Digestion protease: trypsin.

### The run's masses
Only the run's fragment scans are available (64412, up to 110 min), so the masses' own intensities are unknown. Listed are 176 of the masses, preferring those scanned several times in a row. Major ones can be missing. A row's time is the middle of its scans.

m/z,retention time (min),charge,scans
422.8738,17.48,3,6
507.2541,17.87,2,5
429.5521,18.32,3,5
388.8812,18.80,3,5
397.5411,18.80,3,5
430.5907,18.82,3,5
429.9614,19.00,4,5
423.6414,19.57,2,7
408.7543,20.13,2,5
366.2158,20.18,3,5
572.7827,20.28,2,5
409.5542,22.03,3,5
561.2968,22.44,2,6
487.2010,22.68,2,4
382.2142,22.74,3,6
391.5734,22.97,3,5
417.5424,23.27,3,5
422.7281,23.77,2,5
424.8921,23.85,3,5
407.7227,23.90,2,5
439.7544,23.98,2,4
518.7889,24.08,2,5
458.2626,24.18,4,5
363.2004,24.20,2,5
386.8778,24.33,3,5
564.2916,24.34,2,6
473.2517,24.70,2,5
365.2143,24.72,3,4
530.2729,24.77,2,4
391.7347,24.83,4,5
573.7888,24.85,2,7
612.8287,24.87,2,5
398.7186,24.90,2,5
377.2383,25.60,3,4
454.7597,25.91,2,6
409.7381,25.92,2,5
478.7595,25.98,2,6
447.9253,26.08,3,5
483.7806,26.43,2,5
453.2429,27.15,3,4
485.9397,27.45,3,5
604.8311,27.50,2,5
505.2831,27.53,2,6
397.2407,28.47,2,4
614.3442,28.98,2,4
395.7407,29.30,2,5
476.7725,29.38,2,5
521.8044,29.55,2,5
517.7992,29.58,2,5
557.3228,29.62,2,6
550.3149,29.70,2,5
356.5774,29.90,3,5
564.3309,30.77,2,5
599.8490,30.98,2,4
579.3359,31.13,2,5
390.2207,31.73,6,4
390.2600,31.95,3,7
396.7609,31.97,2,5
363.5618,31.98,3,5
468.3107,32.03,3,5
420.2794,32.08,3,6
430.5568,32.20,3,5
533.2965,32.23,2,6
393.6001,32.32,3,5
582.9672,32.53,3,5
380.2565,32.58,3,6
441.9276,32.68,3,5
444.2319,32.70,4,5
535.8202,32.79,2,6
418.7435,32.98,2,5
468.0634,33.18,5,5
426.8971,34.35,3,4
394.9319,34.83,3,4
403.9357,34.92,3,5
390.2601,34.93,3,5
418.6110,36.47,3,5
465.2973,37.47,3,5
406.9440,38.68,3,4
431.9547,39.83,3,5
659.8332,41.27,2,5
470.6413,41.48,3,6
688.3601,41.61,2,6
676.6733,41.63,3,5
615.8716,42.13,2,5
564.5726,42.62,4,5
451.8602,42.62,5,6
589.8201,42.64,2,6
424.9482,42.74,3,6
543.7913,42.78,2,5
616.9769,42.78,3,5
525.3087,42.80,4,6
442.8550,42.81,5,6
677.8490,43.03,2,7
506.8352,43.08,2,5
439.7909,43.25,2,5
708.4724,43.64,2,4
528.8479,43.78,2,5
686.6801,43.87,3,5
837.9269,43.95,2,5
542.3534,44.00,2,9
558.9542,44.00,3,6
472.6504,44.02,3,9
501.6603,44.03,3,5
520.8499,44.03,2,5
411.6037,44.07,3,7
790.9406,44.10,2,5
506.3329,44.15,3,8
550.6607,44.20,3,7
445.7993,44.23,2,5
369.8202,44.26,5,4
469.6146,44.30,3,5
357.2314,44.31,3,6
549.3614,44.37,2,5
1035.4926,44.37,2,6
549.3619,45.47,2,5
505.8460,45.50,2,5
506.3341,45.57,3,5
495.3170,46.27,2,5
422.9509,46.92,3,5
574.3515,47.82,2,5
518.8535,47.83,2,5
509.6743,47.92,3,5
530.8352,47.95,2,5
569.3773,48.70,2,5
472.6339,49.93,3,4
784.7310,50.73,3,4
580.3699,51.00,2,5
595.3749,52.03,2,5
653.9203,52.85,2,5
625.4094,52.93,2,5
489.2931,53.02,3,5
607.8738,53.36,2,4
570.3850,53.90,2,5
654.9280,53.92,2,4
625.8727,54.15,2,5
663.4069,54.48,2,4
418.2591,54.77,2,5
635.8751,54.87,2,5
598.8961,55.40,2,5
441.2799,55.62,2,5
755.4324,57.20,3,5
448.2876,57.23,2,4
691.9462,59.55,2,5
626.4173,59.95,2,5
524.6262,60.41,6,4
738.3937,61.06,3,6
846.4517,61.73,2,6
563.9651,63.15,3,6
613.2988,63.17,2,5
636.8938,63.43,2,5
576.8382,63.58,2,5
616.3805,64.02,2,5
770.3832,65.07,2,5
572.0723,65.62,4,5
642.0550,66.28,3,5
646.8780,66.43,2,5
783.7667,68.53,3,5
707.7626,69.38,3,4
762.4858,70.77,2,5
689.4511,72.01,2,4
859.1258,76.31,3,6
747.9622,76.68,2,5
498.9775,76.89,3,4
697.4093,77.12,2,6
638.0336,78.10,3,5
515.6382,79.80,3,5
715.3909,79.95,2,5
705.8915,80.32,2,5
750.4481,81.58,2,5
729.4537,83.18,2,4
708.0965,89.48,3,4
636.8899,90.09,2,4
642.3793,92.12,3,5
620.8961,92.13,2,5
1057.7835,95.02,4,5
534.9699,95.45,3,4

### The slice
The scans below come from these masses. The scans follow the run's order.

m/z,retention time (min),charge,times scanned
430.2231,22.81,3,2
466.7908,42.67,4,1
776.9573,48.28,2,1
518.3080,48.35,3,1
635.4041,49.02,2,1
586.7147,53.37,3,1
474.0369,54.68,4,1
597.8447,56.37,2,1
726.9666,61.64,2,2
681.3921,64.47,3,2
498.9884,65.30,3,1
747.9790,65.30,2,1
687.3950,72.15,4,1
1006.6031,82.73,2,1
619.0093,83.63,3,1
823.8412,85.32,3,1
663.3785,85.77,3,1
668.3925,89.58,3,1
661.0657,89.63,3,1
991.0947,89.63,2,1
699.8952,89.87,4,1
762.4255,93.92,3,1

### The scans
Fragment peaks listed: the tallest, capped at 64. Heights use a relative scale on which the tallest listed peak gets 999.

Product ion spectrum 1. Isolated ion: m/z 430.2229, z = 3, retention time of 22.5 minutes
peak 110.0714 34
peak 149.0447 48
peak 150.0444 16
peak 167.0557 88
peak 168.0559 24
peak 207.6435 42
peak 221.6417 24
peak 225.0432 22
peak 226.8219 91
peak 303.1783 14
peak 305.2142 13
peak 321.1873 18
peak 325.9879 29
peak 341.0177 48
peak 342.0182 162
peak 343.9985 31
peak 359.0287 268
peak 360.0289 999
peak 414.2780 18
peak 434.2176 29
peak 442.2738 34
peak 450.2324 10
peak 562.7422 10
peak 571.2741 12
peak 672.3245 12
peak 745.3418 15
Peptide: (tmtpro)-HNEDVSAGR (30%)
Annotation:
- 110.0714: imm. H
- 221.6417: b1²⁺
- 303.1783: y3
- 305.2142: whole tag
- 414.2780: a1
- 442.2738: b1
- 450.2324: b5²⁺

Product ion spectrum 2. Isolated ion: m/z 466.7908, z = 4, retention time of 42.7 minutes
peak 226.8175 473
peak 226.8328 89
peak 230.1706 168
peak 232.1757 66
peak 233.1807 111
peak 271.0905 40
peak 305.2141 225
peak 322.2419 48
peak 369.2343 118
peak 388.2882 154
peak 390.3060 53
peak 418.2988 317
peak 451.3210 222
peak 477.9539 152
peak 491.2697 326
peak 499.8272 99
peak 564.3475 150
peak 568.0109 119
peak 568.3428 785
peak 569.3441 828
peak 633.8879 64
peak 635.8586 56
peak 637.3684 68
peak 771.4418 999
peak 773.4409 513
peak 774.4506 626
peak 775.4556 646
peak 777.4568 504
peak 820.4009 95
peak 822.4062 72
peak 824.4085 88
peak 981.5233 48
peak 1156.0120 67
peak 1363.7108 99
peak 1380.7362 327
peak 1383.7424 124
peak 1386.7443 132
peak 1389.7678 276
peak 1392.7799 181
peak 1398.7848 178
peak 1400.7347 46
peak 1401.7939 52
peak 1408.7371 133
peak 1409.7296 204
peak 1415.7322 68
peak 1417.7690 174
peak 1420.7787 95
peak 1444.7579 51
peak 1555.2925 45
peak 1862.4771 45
Peptide: (tmtpro)-IYREDK(tmtpro)K(tmtpro) (80%)
Annotation:
- 305.2141: whole tag
- 369.2343: b3²⁺
- 390.3060: a1
- 418.2988: b1
- 451.3210: y1
- 491.2697: b5²⁺
- 499.8272: y3²⁺
- 564.3475: y4²⁺
- 633.8879: y5-NH3²⁺
- 981.5233: b5

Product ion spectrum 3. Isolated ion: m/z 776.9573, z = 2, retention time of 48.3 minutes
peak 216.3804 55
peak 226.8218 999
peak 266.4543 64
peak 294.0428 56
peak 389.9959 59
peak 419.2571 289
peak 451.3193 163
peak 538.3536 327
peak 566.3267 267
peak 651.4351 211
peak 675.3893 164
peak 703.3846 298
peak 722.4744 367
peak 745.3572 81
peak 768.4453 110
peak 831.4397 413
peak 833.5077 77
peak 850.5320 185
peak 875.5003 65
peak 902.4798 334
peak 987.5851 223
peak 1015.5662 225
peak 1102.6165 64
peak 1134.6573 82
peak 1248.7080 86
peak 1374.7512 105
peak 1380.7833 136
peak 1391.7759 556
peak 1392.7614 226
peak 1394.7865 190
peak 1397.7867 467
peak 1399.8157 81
Peptide: (tmtpro)-NFHQALSK(tmtpro) (99%)
Annotation:
- 419.2571: b1
- 451.3193: y1
- 538.3536: y2
- 566.3267: b2
- 651.4351: y3
- 675.3893: a3
- 703.3846: b3
- 722.4744: y4
- 768.4453: prec-NH3²⁺
- 831.4397: b4
- 833.5077: y5-NH3
- 850.5320: y5
- 902.4798: b5
- 987.5851: y6
- 1015.5662: b6
- 1134.6573: y7

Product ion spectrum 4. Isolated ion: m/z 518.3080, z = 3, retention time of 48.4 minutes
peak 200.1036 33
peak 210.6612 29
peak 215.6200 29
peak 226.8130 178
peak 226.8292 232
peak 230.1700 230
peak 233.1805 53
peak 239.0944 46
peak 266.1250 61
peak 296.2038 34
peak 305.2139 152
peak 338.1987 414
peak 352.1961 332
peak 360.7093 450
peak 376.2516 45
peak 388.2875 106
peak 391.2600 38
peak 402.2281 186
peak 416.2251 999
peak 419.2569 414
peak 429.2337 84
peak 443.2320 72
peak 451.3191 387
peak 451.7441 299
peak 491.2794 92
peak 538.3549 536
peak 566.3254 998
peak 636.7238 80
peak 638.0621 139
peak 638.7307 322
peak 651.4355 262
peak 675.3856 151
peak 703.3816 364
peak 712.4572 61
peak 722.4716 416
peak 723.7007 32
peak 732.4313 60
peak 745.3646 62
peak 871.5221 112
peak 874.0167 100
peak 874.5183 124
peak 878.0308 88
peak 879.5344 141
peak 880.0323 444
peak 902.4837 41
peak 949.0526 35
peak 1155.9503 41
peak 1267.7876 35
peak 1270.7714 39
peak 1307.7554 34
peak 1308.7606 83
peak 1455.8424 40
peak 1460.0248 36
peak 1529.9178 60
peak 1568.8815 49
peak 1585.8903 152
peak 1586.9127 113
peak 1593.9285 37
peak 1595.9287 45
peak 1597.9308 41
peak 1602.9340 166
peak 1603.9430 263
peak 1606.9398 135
Same neutral mass as scan 3, at another charge and at about the same time. Shared peaks include scan 3's b1, b2, b3, b5, y1, y2, y3 and y4.
Peptide: (tmtpro)-NFHQALSK(tmtpro) (99%)
Annotation:
- 200.1036: int(QA)
- 266.1250: int(HQ)
- 305.2139: whole tag
- 352.1961: b3²⁺
- 391.2600: a1
- 416.2251: b4²⁺
- 419.2569: b1
- 443.2320: b5-NH3²⁺
- 451.3191: y1
- 451.7441: b5²⁺
- 538.3549: y2
- 566.3254: b2
- 651.4355: y3
- 675.3856: a3
- 703.3816: b3
- 722.4716: y4
- 902.4837: b5

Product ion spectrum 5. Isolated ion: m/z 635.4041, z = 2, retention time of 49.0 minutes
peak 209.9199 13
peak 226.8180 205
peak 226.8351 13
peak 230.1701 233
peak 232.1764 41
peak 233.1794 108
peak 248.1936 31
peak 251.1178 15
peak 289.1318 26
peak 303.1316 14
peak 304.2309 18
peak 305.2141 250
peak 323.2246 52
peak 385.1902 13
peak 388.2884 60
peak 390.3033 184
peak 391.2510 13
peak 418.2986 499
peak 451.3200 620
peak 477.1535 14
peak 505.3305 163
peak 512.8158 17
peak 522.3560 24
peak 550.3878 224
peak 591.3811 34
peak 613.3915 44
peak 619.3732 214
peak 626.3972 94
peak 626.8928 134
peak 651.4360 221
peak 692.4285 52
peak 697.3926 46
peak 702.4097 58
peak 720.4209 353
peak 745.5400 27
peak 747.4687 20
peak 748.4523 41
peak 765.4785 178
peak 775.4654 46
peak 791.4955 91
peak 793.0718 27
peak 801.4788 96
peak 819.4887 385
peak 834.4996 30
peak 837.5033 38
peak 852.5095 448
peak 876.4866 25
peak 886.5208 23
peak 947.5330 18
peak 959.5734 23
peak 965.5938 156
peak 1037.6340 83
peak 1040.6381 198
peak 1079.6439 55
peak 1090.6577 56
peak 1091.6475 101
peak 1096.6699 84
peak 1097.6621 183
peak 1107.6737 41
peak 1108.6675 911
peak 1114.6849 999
Peptide: no peptide assigned

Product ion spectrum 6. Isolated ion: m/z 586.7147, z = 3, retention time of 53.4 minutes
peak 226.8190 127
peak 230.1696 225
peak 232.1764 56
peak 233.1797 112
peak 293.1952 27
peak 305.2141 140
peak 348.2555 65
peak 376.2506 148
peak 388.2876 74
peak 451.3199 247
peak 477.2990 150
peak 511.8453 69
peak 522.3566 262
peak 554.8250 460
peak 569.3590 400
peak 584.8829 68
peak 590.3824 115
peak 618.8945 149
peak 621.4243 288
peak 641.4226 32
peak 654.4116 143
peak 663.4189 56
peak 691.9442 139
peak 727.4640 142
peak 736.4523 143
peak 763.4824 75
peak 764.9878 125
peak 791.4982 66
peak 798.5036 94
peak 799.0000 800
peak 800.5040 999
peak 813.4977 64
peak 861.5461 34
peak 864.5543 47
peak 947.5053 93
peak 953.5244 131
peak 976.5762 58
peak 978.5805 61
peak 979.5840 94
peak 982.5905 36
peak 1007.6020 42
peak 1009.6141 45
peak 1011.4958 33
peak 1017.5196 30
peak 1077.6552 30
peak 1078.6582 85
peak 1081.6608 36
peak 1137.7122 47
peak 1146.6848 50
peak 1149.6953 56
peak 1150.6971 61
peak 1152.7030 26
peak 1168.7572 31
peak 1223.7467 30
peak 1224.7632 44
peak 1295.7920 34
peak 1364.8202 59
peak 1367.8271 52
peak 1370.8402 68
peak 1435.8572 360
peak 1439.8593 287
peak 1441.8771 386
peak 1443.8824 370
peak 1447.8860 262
Peptide: (tmtpro)-ATIK(tmtpro)DVAK(tmtpro) (99%)
Annotation:
- 305.2141: whole tag
- 348.2555: a1
- 376.2506: b1
- 451.3199: y1
- 477.2990: b2
- 511.8453: b4²⁺
- 522.3566: y2
- 569.3590: b5²⁺
- 584.8829: y5²⁺
- 590.3824: b3
- 618.8945: b6²⁺
- 621.4243: y3
- 641.4226: y6²⁺
- 654.4116: b7²⁺
- 691.9442: y7²⁺
- 736.4523: y4
- 1137.7122: b5
- 1168.7572: y5

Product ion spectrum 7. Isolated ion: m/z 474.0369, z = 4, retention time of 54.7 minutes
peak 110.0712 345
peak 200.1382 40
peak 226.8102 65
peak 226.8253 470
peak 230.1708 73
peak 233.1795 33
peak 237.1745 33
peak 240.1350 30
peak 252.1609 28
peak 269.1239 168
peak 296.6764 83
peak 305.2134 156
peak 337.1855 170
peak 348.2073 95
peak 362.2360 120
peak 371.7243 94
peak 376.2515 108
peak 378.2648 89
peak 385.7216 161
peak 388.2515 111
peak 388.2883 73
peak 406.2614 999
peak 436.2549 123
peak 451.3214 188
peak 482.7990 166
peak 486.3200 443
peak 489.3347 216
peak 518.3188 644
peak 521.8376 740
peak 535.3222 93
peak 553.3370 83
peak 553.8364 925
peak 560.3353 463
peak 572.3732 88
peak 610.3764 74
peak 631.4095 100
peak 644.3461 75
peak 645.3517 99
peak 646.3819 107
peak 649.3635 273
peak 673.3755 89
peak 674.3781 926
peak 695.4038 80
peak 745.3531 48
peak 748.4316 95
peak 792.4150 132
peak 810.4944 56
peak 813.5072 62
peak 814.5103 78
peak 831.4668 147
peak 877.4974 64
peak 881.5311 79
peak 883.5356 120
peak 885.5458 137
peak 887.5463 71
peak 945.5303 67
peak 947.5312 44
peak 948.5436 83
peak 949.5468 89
Peptide: (tmtpro)-TPGNIAAIRPM(ox)K(tmtpro) (99%)
Annotation:
- 269.1239: int(PGN)
- 305.2134: whole tag
- 348.2073: y3²⁺
- 378.2648: a1
- 406.2614: b1
- 451.3214: y1
- 482.7990: y5²⁺
- 486.3200: y6-CH4SO²⁺
- 518.3188: y6²⁺
- 521.8376: y7-CH4SO²⁺
- 553.8364: y7²⁺
- 560.3353: b3
- 610.3764: y8²⁺
- 631.4095: y3-CH4SO
- 646.3819: a4
- 674.3781: b4
- 695.4038: y3

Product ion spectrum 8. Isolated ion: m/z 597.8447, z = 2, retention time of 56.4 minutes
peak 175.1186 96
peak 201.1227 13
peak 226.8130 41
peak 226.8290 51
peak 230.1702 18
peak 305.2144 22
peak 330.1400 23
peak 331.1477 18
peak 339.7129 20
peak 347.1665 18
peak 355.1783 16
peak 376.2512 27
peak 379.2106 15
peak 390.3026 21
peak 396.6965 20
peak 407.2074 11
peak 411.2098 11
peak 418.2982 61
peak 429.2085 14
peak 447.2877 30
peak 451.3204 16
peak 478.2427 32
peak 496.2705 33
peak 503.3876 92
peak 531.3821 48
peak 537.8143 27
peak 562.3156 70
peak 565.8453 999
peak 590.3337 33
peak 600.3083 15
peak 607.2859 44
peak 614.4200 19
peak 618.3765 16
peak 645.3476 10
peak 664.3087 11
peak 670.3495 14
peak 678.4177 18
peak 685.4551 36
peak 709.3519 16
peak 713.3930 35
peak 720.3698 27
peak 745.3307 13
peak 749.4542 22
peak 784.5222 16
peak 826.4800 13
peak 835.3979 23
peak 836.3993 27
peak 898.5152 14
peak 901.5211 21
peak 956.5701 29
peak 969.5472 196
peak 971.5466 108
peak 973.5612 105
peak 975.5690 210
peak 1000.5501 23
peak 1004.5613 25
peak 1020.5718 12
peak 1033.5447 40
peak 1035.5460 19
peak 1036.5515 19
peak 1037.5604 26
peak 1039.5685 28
Peptide: (tmtpro)-LIM(ox)AVGDR (90%)
Annotation:
- 175.1186: y1
- 305.2144: whole tag
- 330.1400: y3-NH3
- 347.1665: y3
- 390.3026: a1
- 418.2982: b1
- 429.2085: y4-NH3
- 503.3876: a2
- 531.3821: b2
- 565.8453: prec-CH4SO²⁺
- 600.3083: y6-CH4SO
- 614.4200: b3-CH4SO
- 664.3087: y6
- 678.4177: b3
- 685.4551: b4-CH4SO
- 713.3930: y7-CH4SO
- 749.4542: b4
- 784.5222: b5-CH4SO
- 956.5701: b7-CH4SO
- 1020.5718: b7

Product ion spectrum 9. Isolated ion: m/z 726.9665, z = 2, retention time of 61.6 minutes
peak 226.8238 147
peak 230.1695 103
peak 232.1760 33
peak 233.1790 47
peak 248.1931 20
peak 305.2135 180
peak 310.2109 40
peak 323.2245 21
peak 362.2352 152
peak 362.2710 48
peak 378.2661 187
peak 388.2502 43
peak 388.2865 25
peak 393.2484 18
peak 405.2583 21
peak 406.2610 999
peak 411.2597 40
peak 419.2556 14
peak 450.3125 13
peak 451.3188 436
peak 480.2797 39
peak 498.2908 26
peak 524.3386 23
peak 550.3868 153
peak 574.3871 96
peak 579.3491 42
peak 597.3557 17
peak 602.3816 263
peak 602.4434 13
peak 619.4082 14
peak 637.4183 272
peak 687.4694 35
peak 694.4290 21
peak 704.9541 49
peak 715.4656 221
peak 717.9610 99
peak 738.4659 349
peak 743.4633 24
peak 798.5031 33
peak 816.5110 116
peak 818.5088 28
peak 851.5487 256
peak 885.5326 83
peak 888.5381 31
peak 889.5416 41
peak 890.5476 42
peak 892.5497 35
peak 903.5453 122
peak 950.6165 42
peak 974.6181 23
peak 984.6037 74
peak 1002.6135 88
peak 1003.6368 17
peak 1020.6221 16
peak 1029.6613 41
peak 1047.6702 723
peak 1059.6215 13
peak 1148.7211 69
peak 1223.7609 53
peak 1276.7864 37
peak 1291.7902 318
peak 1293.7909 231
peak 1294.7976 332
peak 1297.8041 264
Peptide: (tmtpro)-TPVLTSVK(tmtpro) (99%)
Annotation:
- 305.2135: whole tag
- 310.2109: int(PVL)
- 378.2661: a1
- 406.2610: b1
- 411.2597: int(PVLT)
- 451.3188: y1
- 498.2908: int(PVLTS)
- 524.3386: y7²⁺
- 550.3868: y2
- 574.3871: a3
- 597.3557: int(PVLTSV)
- 602.3816: b3
- 619.4082: y3-H2O
- 637.4183: y3
- 687.4694: a4
- 715.4656: b4
- 717.9610: prec-H2O²⁺
- 738.4659: y4
- 798.5031: b5-H2O
- 816.5110: b5
- 851.5487: y5
- 885.5326: b6-H2O
- 903.5453: b6
- 950.6165: y6
- 974.6181: a7
- 984.6037: b7-H2O
- 1002.6135: b7
- 1029.6613: y7-H2O
- 1047.6702: y7

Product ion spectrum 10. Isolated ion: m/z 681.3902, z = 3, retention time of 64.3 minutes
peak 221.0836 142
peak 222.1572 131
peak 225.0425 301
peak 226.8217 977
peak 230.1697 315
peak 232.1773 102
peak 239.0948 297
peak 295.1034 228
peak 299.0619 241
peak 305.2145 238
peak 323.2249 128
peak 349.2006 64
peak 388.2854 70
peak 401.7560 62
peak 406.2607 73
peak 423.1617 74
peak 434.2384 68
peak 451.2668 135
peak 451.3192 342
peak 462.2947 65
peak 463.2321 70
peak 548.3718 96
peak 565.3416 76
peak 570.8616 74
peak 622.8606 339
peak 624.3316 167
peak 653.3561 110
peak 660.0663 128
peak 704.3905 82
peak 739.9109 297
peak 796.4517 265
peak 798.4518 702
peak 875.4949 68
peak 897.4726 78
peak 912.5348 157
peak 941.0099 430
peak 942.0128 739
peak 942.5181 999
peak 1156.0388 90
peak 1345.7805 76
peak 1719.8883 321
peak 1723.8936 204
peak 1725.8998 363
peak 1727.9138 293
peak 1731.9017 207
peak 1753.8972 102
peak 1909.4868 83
Peptide: (tmtpro)-TQYK(tmtpro)DYAILYR (99%)
Annotation:
- 305.2145: whole tag
- 406.2607: b1
- 434.2384: y3-NH3
- 451.2668: y3
- 565.3416: b4²⁺
- 622.8606: b5²⁺
- 704.3905: b6²⁺
- 739.9109: b7²⁺
- 796.4517: b8²⁺
- 798.4518: y6
- 1345.7805: y8

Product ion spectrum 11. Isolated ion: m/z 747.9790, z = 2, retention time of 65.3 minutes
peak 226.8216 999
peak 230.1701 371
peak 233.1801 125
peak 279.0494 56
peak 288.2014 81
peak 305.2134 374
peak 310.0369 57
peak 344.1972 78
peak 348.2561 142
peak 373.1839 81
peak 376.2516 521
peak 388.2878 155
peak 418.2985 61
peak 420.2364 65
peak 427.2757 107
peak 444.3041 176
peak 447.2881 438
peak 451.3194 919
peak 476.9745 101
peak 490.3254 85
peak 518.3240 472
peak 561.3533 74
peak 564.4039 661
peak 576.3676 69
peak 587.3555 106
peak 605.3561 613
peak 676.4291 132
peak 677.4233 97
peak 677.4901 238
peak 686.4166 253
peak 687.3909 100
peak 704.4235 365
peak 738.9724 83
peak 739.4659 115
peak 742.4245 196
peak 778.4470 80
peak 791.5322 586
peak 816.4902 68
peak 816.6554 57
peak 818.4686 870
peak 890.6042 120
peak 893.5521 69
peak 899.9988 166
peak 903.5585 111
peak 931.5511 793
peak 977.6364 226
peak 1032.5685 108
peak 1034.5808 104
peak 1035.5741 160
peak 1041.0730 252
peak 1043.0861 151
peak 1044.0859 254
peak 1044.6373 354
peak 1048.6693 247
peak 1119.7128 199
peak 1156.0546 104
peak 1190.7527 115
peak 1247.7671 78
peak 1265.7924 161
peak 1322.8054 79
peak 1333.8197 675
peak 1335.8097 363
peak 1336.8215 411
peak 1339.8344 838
Peptide: (tmtpro)-AAASVNILK(tmtpro) (99%)
Annotation:
- 305.2134: whole tag
- 348.2561: a1
- 376.2516: b1
- 447.2881: b2
- 451.3194: y1
- 490.3254: a3
- 518.3240: b3
- 564.4039: y2
- 605.3561: b4
- 676.4291: a5
- 677.4901: y3
- 686.4166: b5-H2O
- 704.4235: b5
- 738.9724: prec-H2O²⁺
- 739.4659: prec-NH3²⁺
- 791.5322: y4
- 818.4686: b6
- 890.6042: y5
- 903.5585: a7
- 931.5511: b7
- 977.6364: y6
- 1044.6373: b8
- 1048.6693: y7
- 1119.7128: y8

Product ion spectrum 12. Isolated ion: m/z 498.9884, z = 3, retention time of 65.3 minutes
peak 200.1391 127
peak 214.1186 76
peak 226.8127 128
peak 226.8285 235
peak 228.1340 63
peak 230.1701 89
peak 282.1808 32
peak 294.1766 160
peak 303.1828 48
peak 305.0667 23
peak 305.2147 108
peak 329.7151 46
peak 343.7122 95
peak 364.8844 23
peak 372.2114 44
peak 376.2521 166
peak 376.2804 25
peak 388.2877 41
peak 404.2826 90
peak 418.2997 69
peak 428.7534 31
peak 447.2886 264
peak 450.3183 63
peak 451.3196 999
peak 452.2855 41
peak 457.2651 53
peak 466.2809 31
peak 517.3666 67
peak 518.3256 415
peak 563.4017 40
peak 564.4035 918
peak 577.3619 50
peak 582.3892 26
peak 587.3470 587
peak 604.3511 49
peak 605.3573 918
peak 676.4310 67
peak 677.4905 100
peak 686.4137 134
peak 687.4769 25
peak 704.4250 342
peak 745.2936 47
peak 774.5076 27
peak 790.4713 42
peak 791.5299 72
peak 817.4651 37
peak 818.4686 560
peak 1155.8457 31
Same neutral mass as scan 11, in a different charge state and at about the same time. Recurring here: that scan's b3, b4, b5, b6, y1, y2, y3 and y4.
Peptide: (tmtpro)-AAASVNILK(tmtpro) (99%)
Annotation:
- 200.1391: int(NI-CO)
- 214.1186: int(VN)
- 228.1340: int(NI)
- 305.2147: whole tag
- 376.2521: b1
- 447.2886: b2
- 451.3196: y1
- 518.3256: b3
- 564.4035: y2
- 577.3619: a4
- 587.3470: b4-H2O
- 605.3573: b4
- 676.4310: a5
- 677.4905: y3
- 686.4137: b5-H2O
- 704.4250: b5
- 774.5076: y4-NH3
- 790.4713: a6
- 791.5299: y4
- 818.4686: b6

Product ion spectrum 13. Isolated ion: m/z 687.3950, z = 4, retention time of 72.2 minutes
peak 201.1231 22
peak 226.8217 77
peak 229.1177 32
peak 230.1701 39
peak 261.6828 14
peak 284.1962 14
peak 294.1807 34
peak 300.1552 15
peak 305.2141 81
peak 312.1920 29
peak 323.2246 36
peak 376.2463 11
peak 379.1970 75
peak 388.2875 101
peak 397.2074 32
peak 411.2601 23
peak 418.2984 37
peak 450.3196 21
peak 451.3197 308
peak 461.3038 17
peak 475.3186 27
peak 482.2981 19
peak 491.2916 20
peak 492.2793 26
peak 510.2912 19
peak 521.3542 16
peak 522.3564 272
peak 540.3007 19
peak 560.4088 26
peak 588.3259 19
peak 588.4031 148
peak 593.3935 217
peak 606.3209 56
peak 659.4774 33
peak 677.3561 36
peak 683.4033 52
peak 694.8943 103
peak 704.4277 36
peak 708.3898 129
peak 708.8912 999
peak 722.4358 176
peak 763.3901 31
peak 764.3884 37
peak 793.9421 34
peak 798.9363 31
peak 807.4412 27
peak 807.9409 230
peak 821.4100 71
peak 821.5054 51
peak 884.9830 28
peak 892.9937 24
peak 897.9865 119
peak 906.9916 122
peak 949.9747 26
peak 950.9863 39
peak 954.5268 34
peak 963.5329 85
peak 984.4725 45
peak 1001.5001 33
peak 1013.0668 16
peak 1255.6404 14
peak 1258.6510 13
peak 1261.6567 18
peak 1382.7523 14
Peptide: (tmtpro)-WDASGYK(tmtpro)PTPTIVEAAK(tmtpro) (99%)
Annotation:
- 201.1231: int(VE-CO)
- 229.1177: int(VE)
- 261.6828: y2²⁺
- 294.1807: int(PTI-H2O)
- 300.1552: int(TPT)
- 305.2141: whole tag
- 312.1920: int(PTI)
- 397.2074: int(PTPT)
- 411.2601: y5²⁺
- 451.3197: y1
- 491.2916: b1
- 510.2912: int(PTPTI)
- 522.3564: y2
- 540.3007: int(PTIVE)
- 593.3935: y3
- 606.3209: b2
- 677.3561: b3
- 704.4277: y4-H2O
- 708.8912: b7²⁺
- 722.4358: y4
- 764.3884: b4
- 798.9363: b9-H2O²⁺
- 807.9409: b9²⁺
- 821.4100: b5
- 821.5054: y5
- 897.9865: b11-H2O²⁺
- 906.9916: b11²⁺
- 954.5268: b12-H2O²⁺
- 963.5329: b12²⁺
- 984.4725: b6
- 1013.0668: b13²⁺

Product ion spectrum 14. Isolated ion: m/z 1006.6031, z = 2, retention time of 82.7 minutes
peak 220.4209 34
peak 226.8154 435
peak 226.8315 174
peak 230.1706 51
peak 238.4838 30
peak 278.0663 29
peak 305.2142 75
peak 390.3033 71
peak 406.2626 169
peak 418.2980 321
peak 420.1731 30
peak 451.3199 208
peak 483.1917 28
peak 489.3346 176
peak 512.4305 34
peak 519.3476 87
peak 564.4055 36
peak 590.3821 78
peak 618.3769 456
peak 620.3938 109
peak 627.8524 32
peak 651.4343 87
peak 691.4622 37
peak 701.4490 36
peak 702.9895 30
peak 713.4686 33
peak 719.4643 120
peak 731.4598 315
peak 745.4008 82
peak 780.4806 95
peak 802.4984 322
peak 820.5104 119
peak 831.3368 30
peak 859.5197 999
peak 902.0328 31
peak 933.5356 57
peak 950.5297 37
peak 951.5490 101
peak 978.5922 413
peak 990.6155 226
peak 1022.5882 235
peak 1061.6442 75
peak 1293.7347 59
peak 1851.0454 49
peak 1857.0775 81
Peptide: (tmtpro)-TITVTMAPIESIK(tmtpro) (99%)
Annotation:
- 305.2142: whole tag
- 406.2626: b1
- 451.3199: y1
- 519.3476: b2
- 564.4055: y2
- 620.3938: b3
- 651.4343: y3
- 701.4490: b4-H2O
- 719.4643: b4
- 780.4806: y4
- 802.4984: b5-H2O
- 820.5104: b5
- 933.5356: b6-H2O
- 951.5490: b6
- 990.6155: y6
- 1022.5882: b7
- 1061.6442: y7
- 1293.7347: y9

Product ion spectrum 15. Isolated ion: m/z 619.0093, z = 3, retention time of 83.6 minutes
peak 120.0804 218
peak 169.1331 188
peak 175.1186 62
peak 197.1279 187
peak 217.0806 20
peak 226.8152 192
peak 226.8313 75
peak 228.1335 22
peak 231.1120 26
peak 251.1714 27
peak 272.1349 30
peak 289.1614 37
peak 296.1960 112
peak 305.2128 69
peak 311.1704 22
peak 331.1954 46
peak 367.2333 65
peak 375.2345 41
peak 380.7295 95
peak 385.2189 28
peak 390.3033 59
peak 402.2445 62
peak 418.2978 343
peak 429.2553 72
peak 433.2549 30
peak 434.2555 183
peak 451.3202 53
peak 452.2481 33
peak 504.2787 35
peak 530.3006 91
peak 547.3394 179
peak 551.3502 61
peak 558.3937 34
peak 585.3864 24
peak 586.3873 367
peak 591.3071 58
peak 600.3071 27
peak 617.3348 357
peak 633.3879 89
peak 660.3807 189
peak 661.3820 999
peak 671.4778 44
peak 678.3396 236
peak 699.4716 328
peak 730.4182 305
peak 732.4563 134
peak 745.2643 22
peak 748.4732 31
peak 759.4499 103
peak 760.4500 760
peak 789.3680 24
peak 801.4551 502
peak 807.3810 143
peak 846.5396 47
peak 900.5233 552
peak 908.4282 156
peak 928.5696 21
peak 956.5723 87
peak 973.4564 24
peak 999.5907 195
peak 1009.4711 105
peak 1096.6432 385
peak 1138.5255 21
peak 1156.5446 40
Peptide: (tmtpro)-IPALFTTESSELSR (99%)
Annotation:
- 120.0804: imm. F
- 175.1186: y1
- 305.2128: whole tag
- 375.2345: y3
- 390.3033: a1
- 418.2978: b1
- 504.2787: y4
- 558.3937: a3
- 586.3873: b3
- 591.3071: y5
- 671.4778: a4
- 678.3396: y6
- 699.4716: b4
- 789.3680: y7-H2O
- 807.3810: y7
- 846.5396: b5
- 908.4282: y8
- 1009.4711: y9
- 1138.5255: y10-H2O
- 1156.5446: y10
Looks chimeric with: (tmtpro)-ELNVPVVALSQLNR (3+, m/z 619.37): y2 289.1614, y3 402.2445, y4 530.3006, b2 547.3394, y5 617.3348, b3 661.3820, y6 730.4182, b4 760.4500, y7 801.4551, y8 900.5233, b6 956.5723, y9 999.5907, y10 1096.6432

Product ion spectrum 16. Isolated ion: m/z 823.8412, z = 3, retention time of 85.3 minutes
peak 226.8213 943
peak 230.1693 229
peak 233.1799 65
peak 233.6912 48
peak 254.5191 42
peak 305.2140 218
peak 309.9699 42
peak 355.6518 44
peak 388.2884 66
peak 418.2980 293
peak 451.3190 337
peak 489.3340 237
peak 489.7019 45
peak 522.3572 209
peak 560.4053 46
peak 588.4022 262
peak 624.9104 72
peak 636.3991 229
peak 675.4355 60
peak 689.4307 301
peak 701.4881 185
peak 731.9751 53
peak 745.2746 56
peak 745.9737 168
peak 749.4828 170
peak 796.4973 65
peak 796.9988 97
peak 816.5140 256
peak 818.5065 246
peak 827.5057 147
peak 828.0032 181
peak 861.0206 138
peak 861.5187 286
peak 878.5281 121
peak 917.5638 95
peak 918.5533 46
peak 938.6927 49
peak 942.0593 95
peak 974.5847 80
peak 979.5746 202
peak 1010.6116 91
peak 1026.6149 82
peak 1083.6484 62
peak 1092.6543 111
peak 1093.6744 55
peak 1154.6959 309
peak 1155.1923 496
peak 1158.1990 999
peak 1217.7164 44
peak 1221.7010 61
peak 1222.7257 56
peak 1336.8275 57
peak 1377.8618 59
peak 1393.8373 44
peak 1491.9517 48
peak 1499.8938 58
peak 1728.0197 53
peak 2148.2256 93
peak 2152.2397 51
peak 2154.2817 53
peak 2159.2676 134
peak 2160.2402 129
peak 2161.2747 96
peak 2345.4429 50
Peptide: (tmtpro)-LAVIDK(tmtpro)EITELNAK(tmtpro) (99%)
Annotation:
- 305.2140: whole tag
- 418.2980: b1
- 451.3190: y1
- 489.3340: b2
- 522.3572: y2
- 560.4053: a3
- 588.4022: b3
- 624.9104: b6²⁺
- 636.3991: y3
- 675.4355: int(K(tmtpro)EI)
- 689.4307: b7²⁺
- 701.4881: b4
- 745.9737: b8²⁺
- 749.4828: y4
- 796.4973: b9²⁺
- 796.9988: b9²⁺ isotope
- 816.5140: b5
- 818.5065: y9-H2O²⁺
- 827.5057: y9²⁺
- 828.0032: y9²⁺ isotope
- 861.0206: b10²⁺
- 878.5281: y5
- 917.5638: b11²⁺
- 974.5847: b12²⁺
- 979.5746: y6
- 1026.6149: y13²⁺
- 1092.6543: y7
- 1221.7010: y8
- 1377.8618: b7

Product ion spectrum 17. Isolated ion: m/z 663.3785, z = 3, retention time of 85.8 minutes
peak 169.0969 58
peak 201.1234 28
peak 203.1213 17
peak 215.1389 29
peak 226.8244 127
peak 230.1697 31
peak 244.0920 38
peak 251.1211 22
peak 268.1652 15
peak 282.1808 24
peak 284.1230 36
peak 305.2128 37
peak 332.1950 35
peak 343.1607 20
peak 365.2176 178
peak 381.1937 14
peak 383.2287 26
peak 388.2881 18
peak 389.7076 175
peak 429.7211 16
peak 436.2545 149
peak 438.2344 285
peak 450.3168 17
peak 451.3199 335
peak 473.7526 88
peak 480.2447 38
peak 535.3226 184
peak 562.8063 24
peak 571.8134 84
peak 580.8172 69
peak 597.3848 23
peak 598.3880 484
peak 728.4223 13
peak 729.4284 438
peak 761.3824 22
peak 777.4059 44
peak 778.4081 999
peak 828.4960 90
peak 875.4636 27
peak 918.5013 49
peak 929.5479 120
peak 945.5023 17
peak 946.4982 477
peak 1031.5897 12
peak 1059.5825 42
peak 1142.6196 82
Peptide: (tmtpro)-MVQDPAITVMFK(tmtpro) (99%)
Annotation:
- 169.0969: int(PA)
- 201.1234: int(TV)
- 215.1389: int(IT)
- 244.0920: int(QD)
- 282.1808: int(PAI)
- 284.1230: int(DPA)
- 305.2128: whole tag
- 343.1607: int(VQD)
- 365.2176: y3²⁺
- 383.2287: int(PAIT)
- 436.2545: b1
- 451.3199: y1
- 535.3226: b2
- 598.3880: y2
- 729.4284: y3
- 761.3824: b4-NH3
- 778.4081: b4
- 828.4960: y4
- 875.4636: b5
- 918.5013: a6
- 929.5479: y5
- 946.4982: b6
- 1031.5897: a7
- 1059.5825: b7
- 1142.6196: b8-H2O

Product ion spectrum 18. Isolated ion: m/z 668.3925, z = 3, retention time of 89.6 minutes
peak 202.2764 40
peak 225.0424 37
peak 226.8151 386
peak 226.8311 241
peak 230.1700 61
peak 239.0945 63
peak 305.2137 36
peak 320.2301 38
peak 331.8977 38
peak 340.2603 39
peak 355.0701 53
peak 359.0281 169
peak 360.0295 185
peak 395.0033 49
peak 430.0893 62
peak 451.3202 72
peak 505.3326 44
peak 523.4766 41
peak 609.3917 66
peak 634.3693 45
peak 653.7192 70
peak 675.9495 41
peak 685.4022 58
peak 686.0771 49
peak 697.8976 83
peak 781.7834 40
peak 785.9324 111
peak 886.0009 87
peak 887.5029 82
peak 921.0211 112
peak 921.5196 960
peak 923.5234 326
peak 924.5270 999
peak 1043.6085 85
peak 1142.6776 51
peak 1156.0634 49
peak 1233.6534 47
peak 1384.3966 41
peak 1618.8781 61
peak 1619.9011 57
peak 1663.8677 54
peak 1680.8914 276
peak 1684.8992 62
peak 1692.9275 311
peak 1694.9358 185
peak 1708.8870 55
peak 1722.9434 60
Peptide: (tmtpro)-TVENIVGLIEGTK(tmtpro) with a sodium ion in place of a proton (+21.982 Da); the site is not settled (40%)
Annotation:
- 305.2137: whole tag
- 451.3202: y1
- 505.3326: b2
- 609.3917: y3
- 634.3693: b3
- 685.4022: y10²⁺
- 1043.6085: y7
- 1142.6776: y8

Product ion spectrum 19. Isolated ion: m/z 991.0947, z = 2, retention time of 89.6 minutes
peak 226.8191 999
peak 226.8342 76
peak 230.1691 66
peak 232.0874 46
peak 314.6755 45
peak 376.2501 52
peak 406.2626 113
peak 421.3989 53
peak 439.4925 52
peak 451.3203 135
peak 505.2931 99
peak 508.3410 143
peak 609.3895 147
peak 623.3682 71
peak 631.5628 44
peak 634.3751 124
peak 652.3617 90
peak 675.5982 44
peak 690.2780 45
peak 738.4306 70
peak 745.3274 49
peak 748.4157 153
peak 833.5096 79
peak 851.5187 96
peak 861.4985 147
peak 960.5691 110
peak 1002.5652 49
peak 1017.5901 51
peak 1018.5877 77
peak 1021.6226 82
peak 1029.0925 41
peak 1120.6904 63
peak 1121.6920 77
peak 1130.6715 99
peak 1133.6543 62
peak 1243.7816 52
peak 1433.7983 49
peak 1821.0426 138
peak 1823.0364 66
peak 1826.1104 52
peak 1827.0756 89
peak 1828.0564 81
Peptide: (tmtpro)-TVENIVGLIEGTK(tmtpro) (98%)
Annotation:
- 406.2626: b1
- 451.3203: y1
- 609.3895: y3
- 634.3751: b3
- 738.4306: y4
- 748.4157: b4
- 833.5096: y5-H2O
- 851.5187: y5
- 861.4985: b5
- 960.5691: b6
- 1017.5901: b7
- 1021.6226: y7
- 1120.6904: y8
- 1121.6920: y8 isotope
- 1130.6715: b8

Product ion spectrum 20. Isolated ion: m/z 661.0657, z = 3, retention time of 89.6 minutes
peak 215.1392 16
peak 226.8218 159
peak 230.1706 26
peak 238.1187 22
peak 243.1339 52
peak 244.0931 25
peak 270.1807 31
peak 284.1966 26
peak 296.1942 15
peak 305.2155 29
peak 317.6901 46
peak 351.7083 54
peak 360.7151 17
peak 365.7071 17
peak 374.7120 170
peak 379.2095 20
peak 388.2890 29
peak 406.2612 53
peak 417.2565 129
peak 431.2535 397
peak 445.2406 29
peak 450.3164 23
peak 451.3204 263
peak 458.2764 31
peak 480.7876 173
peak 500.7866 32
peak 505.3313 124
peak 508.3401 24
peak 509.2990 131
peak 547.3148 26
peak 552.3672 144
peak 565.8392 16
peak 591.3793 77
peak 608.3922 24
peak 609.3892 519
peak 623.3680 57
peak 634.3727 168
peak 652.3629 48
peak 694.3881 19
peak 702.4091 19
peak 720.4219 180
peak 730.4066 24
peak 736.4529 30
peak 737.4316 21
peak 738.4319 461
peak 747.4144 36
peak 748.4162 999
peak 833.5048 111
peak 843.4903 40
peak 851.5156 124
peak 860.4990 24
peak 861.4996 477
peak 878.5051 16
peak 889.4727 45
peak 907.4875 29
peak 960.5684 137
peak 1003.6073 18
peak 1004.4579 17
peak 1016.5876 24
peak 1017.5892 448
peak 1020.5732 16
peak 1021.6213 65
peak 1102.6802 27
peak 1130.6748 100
The same neutral mass as scan 19, in a different charge state and at about the same time. The peaks in common include that scan's b6, b7, b8, y1, y3, y4, y5 and y7.
Peptide: (tmtpro)-TVENIVGLIEGTK(tmtpro) (99%)
Annotation:
- 215.1392: int(IE-CO)
- 243.1339: int(IE)
- 244.0931: int(EN)
- 270.1807: int(IVG)
- 284.1966: int(GLI)
- 296.1942: y3-H2O²⁺
- 305.2155: whole tag
- 360.7151: y4-H2O²⁺
- 406.2612: b1
- 417.2565: y5-H2O²⁺
- 451.3204: y1
- 505.3313: b2
- 552.3672: y2
- 591.3793: y3-H2O
- 609.3892: y3
- 634.3727: b3
- 720.4219: y4-H2O
- 730.4066: b4-H2O
- 738.4319: y4
- 748.4162: b4
- 833.5048: y5-H2O
- 843.4903: b5-H2O
- 851.5156: y5
- 861.4996: b5
- 960.5684: b6
- 1003.6073: y7-H2O
- 1017.5892: b7
- 1021.6213: y7
- 1102.6802: y8-H2O
- 1130.6748: b8

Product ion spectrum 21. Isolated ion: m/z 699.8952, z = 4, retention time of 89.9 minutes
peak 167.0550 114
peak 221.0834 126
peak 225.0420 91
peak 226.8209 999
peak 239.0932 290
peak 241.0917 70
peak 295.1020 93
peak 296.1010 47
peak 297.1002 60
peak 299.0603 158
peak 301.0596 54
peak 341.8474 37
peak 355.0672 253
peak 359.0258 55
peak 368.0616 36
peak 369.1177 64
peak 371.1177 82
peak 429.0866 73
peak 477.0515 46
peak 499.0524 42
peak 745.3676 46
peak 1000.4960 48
Peptide: unknown

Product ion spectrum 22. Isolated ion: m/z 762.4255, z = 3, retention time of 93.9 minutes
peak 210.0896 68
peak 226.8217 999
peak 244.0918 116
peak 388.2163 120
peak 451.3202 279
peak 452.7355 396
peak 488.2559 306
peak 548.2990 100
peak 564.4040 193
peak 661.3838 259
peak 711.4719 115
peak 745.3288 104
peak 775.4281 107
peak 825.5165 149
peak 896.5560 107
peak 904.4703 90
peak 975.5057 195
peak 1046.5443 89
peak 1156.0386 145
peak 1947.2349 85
Peptide: (tmtpro)-NELNEAAETLANFLK(tmtpro) (99%)
Annotation:
- 244.0918: int(NE)
- 451.3202: y1
- 548.2990: b2
- 564.4040: y2
- 661.3838: b3
- 711.4719: y3
- 775.4281: b4
- 825.5165: y4
- 896.5560: y5
- 904.4703: b5
- 975.5057: b6
- 1046.5443: b7

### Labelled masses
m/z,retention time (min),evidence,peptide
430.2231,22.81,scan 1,(tmtpro)-HNEDVSAGR (only a guess)
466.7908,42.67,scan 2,(tmtpro)-IYREDK(tmtpro)K(tmtpro) (uncertain)
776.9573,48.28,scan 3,(tmtpro)-NFHQALSK(tmtpro)
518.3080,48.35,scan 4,(tmtpro)-NFHQALSK(tmtpro)
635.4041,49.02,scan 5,unknown
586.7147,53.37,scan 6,(tmtpro)-ATIK(tmtpro)DVAK(tmtpro)
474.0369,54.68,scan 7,(tmtpro)-TPGNIAAIRPM(ox)K(tmtpro)
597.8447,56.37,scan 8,(tmtpro)-LIM(ox)AVGDR
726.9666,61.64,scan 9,(tmtpro)-TPVLTSVK(tmtpro)
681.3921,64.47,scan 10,(tmtpro)-TQYK(tmtpro)DYAILYR
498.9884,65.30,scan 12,(tmtpro)-AAASVNILK(tmtpro)
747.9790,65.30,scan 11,(tmtpro)-AAASVNILK(tmtpro)
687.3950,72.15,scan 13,(tmtpro)-WDASGYK(tmtpro)PTPTIVEAAK(tmtpro)
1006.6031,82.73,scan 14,(tmtpro)-TITVTMAPIESIK(tmtpro)
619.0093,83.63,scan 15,(tmtpro)-IPALFTTESSELSR
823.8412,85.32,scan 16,(tmtpro)-LAVIDK(tmtpro)EITELNAK(tmtpro)
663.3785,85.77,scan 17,(tmtpro)-MVQDPAITVMFK(tmtpro)
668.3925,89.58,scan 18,(tmtpro)-TVENIVGLIEGTK(tmtpro) + a sodium ion in place of a proton (+21.982 Da) (site open) (only a guess)
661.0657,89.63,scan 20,(tmtpro)-TVENIVGLIEGTK(tmtpro)
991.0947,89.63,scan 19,(tmtpro)-TVENIVGLIEGTK(tmtpro)
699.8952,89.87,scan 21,unknown
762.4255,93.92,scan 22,(tmtpro)-NELNEAAETLANFLK(tmtpro)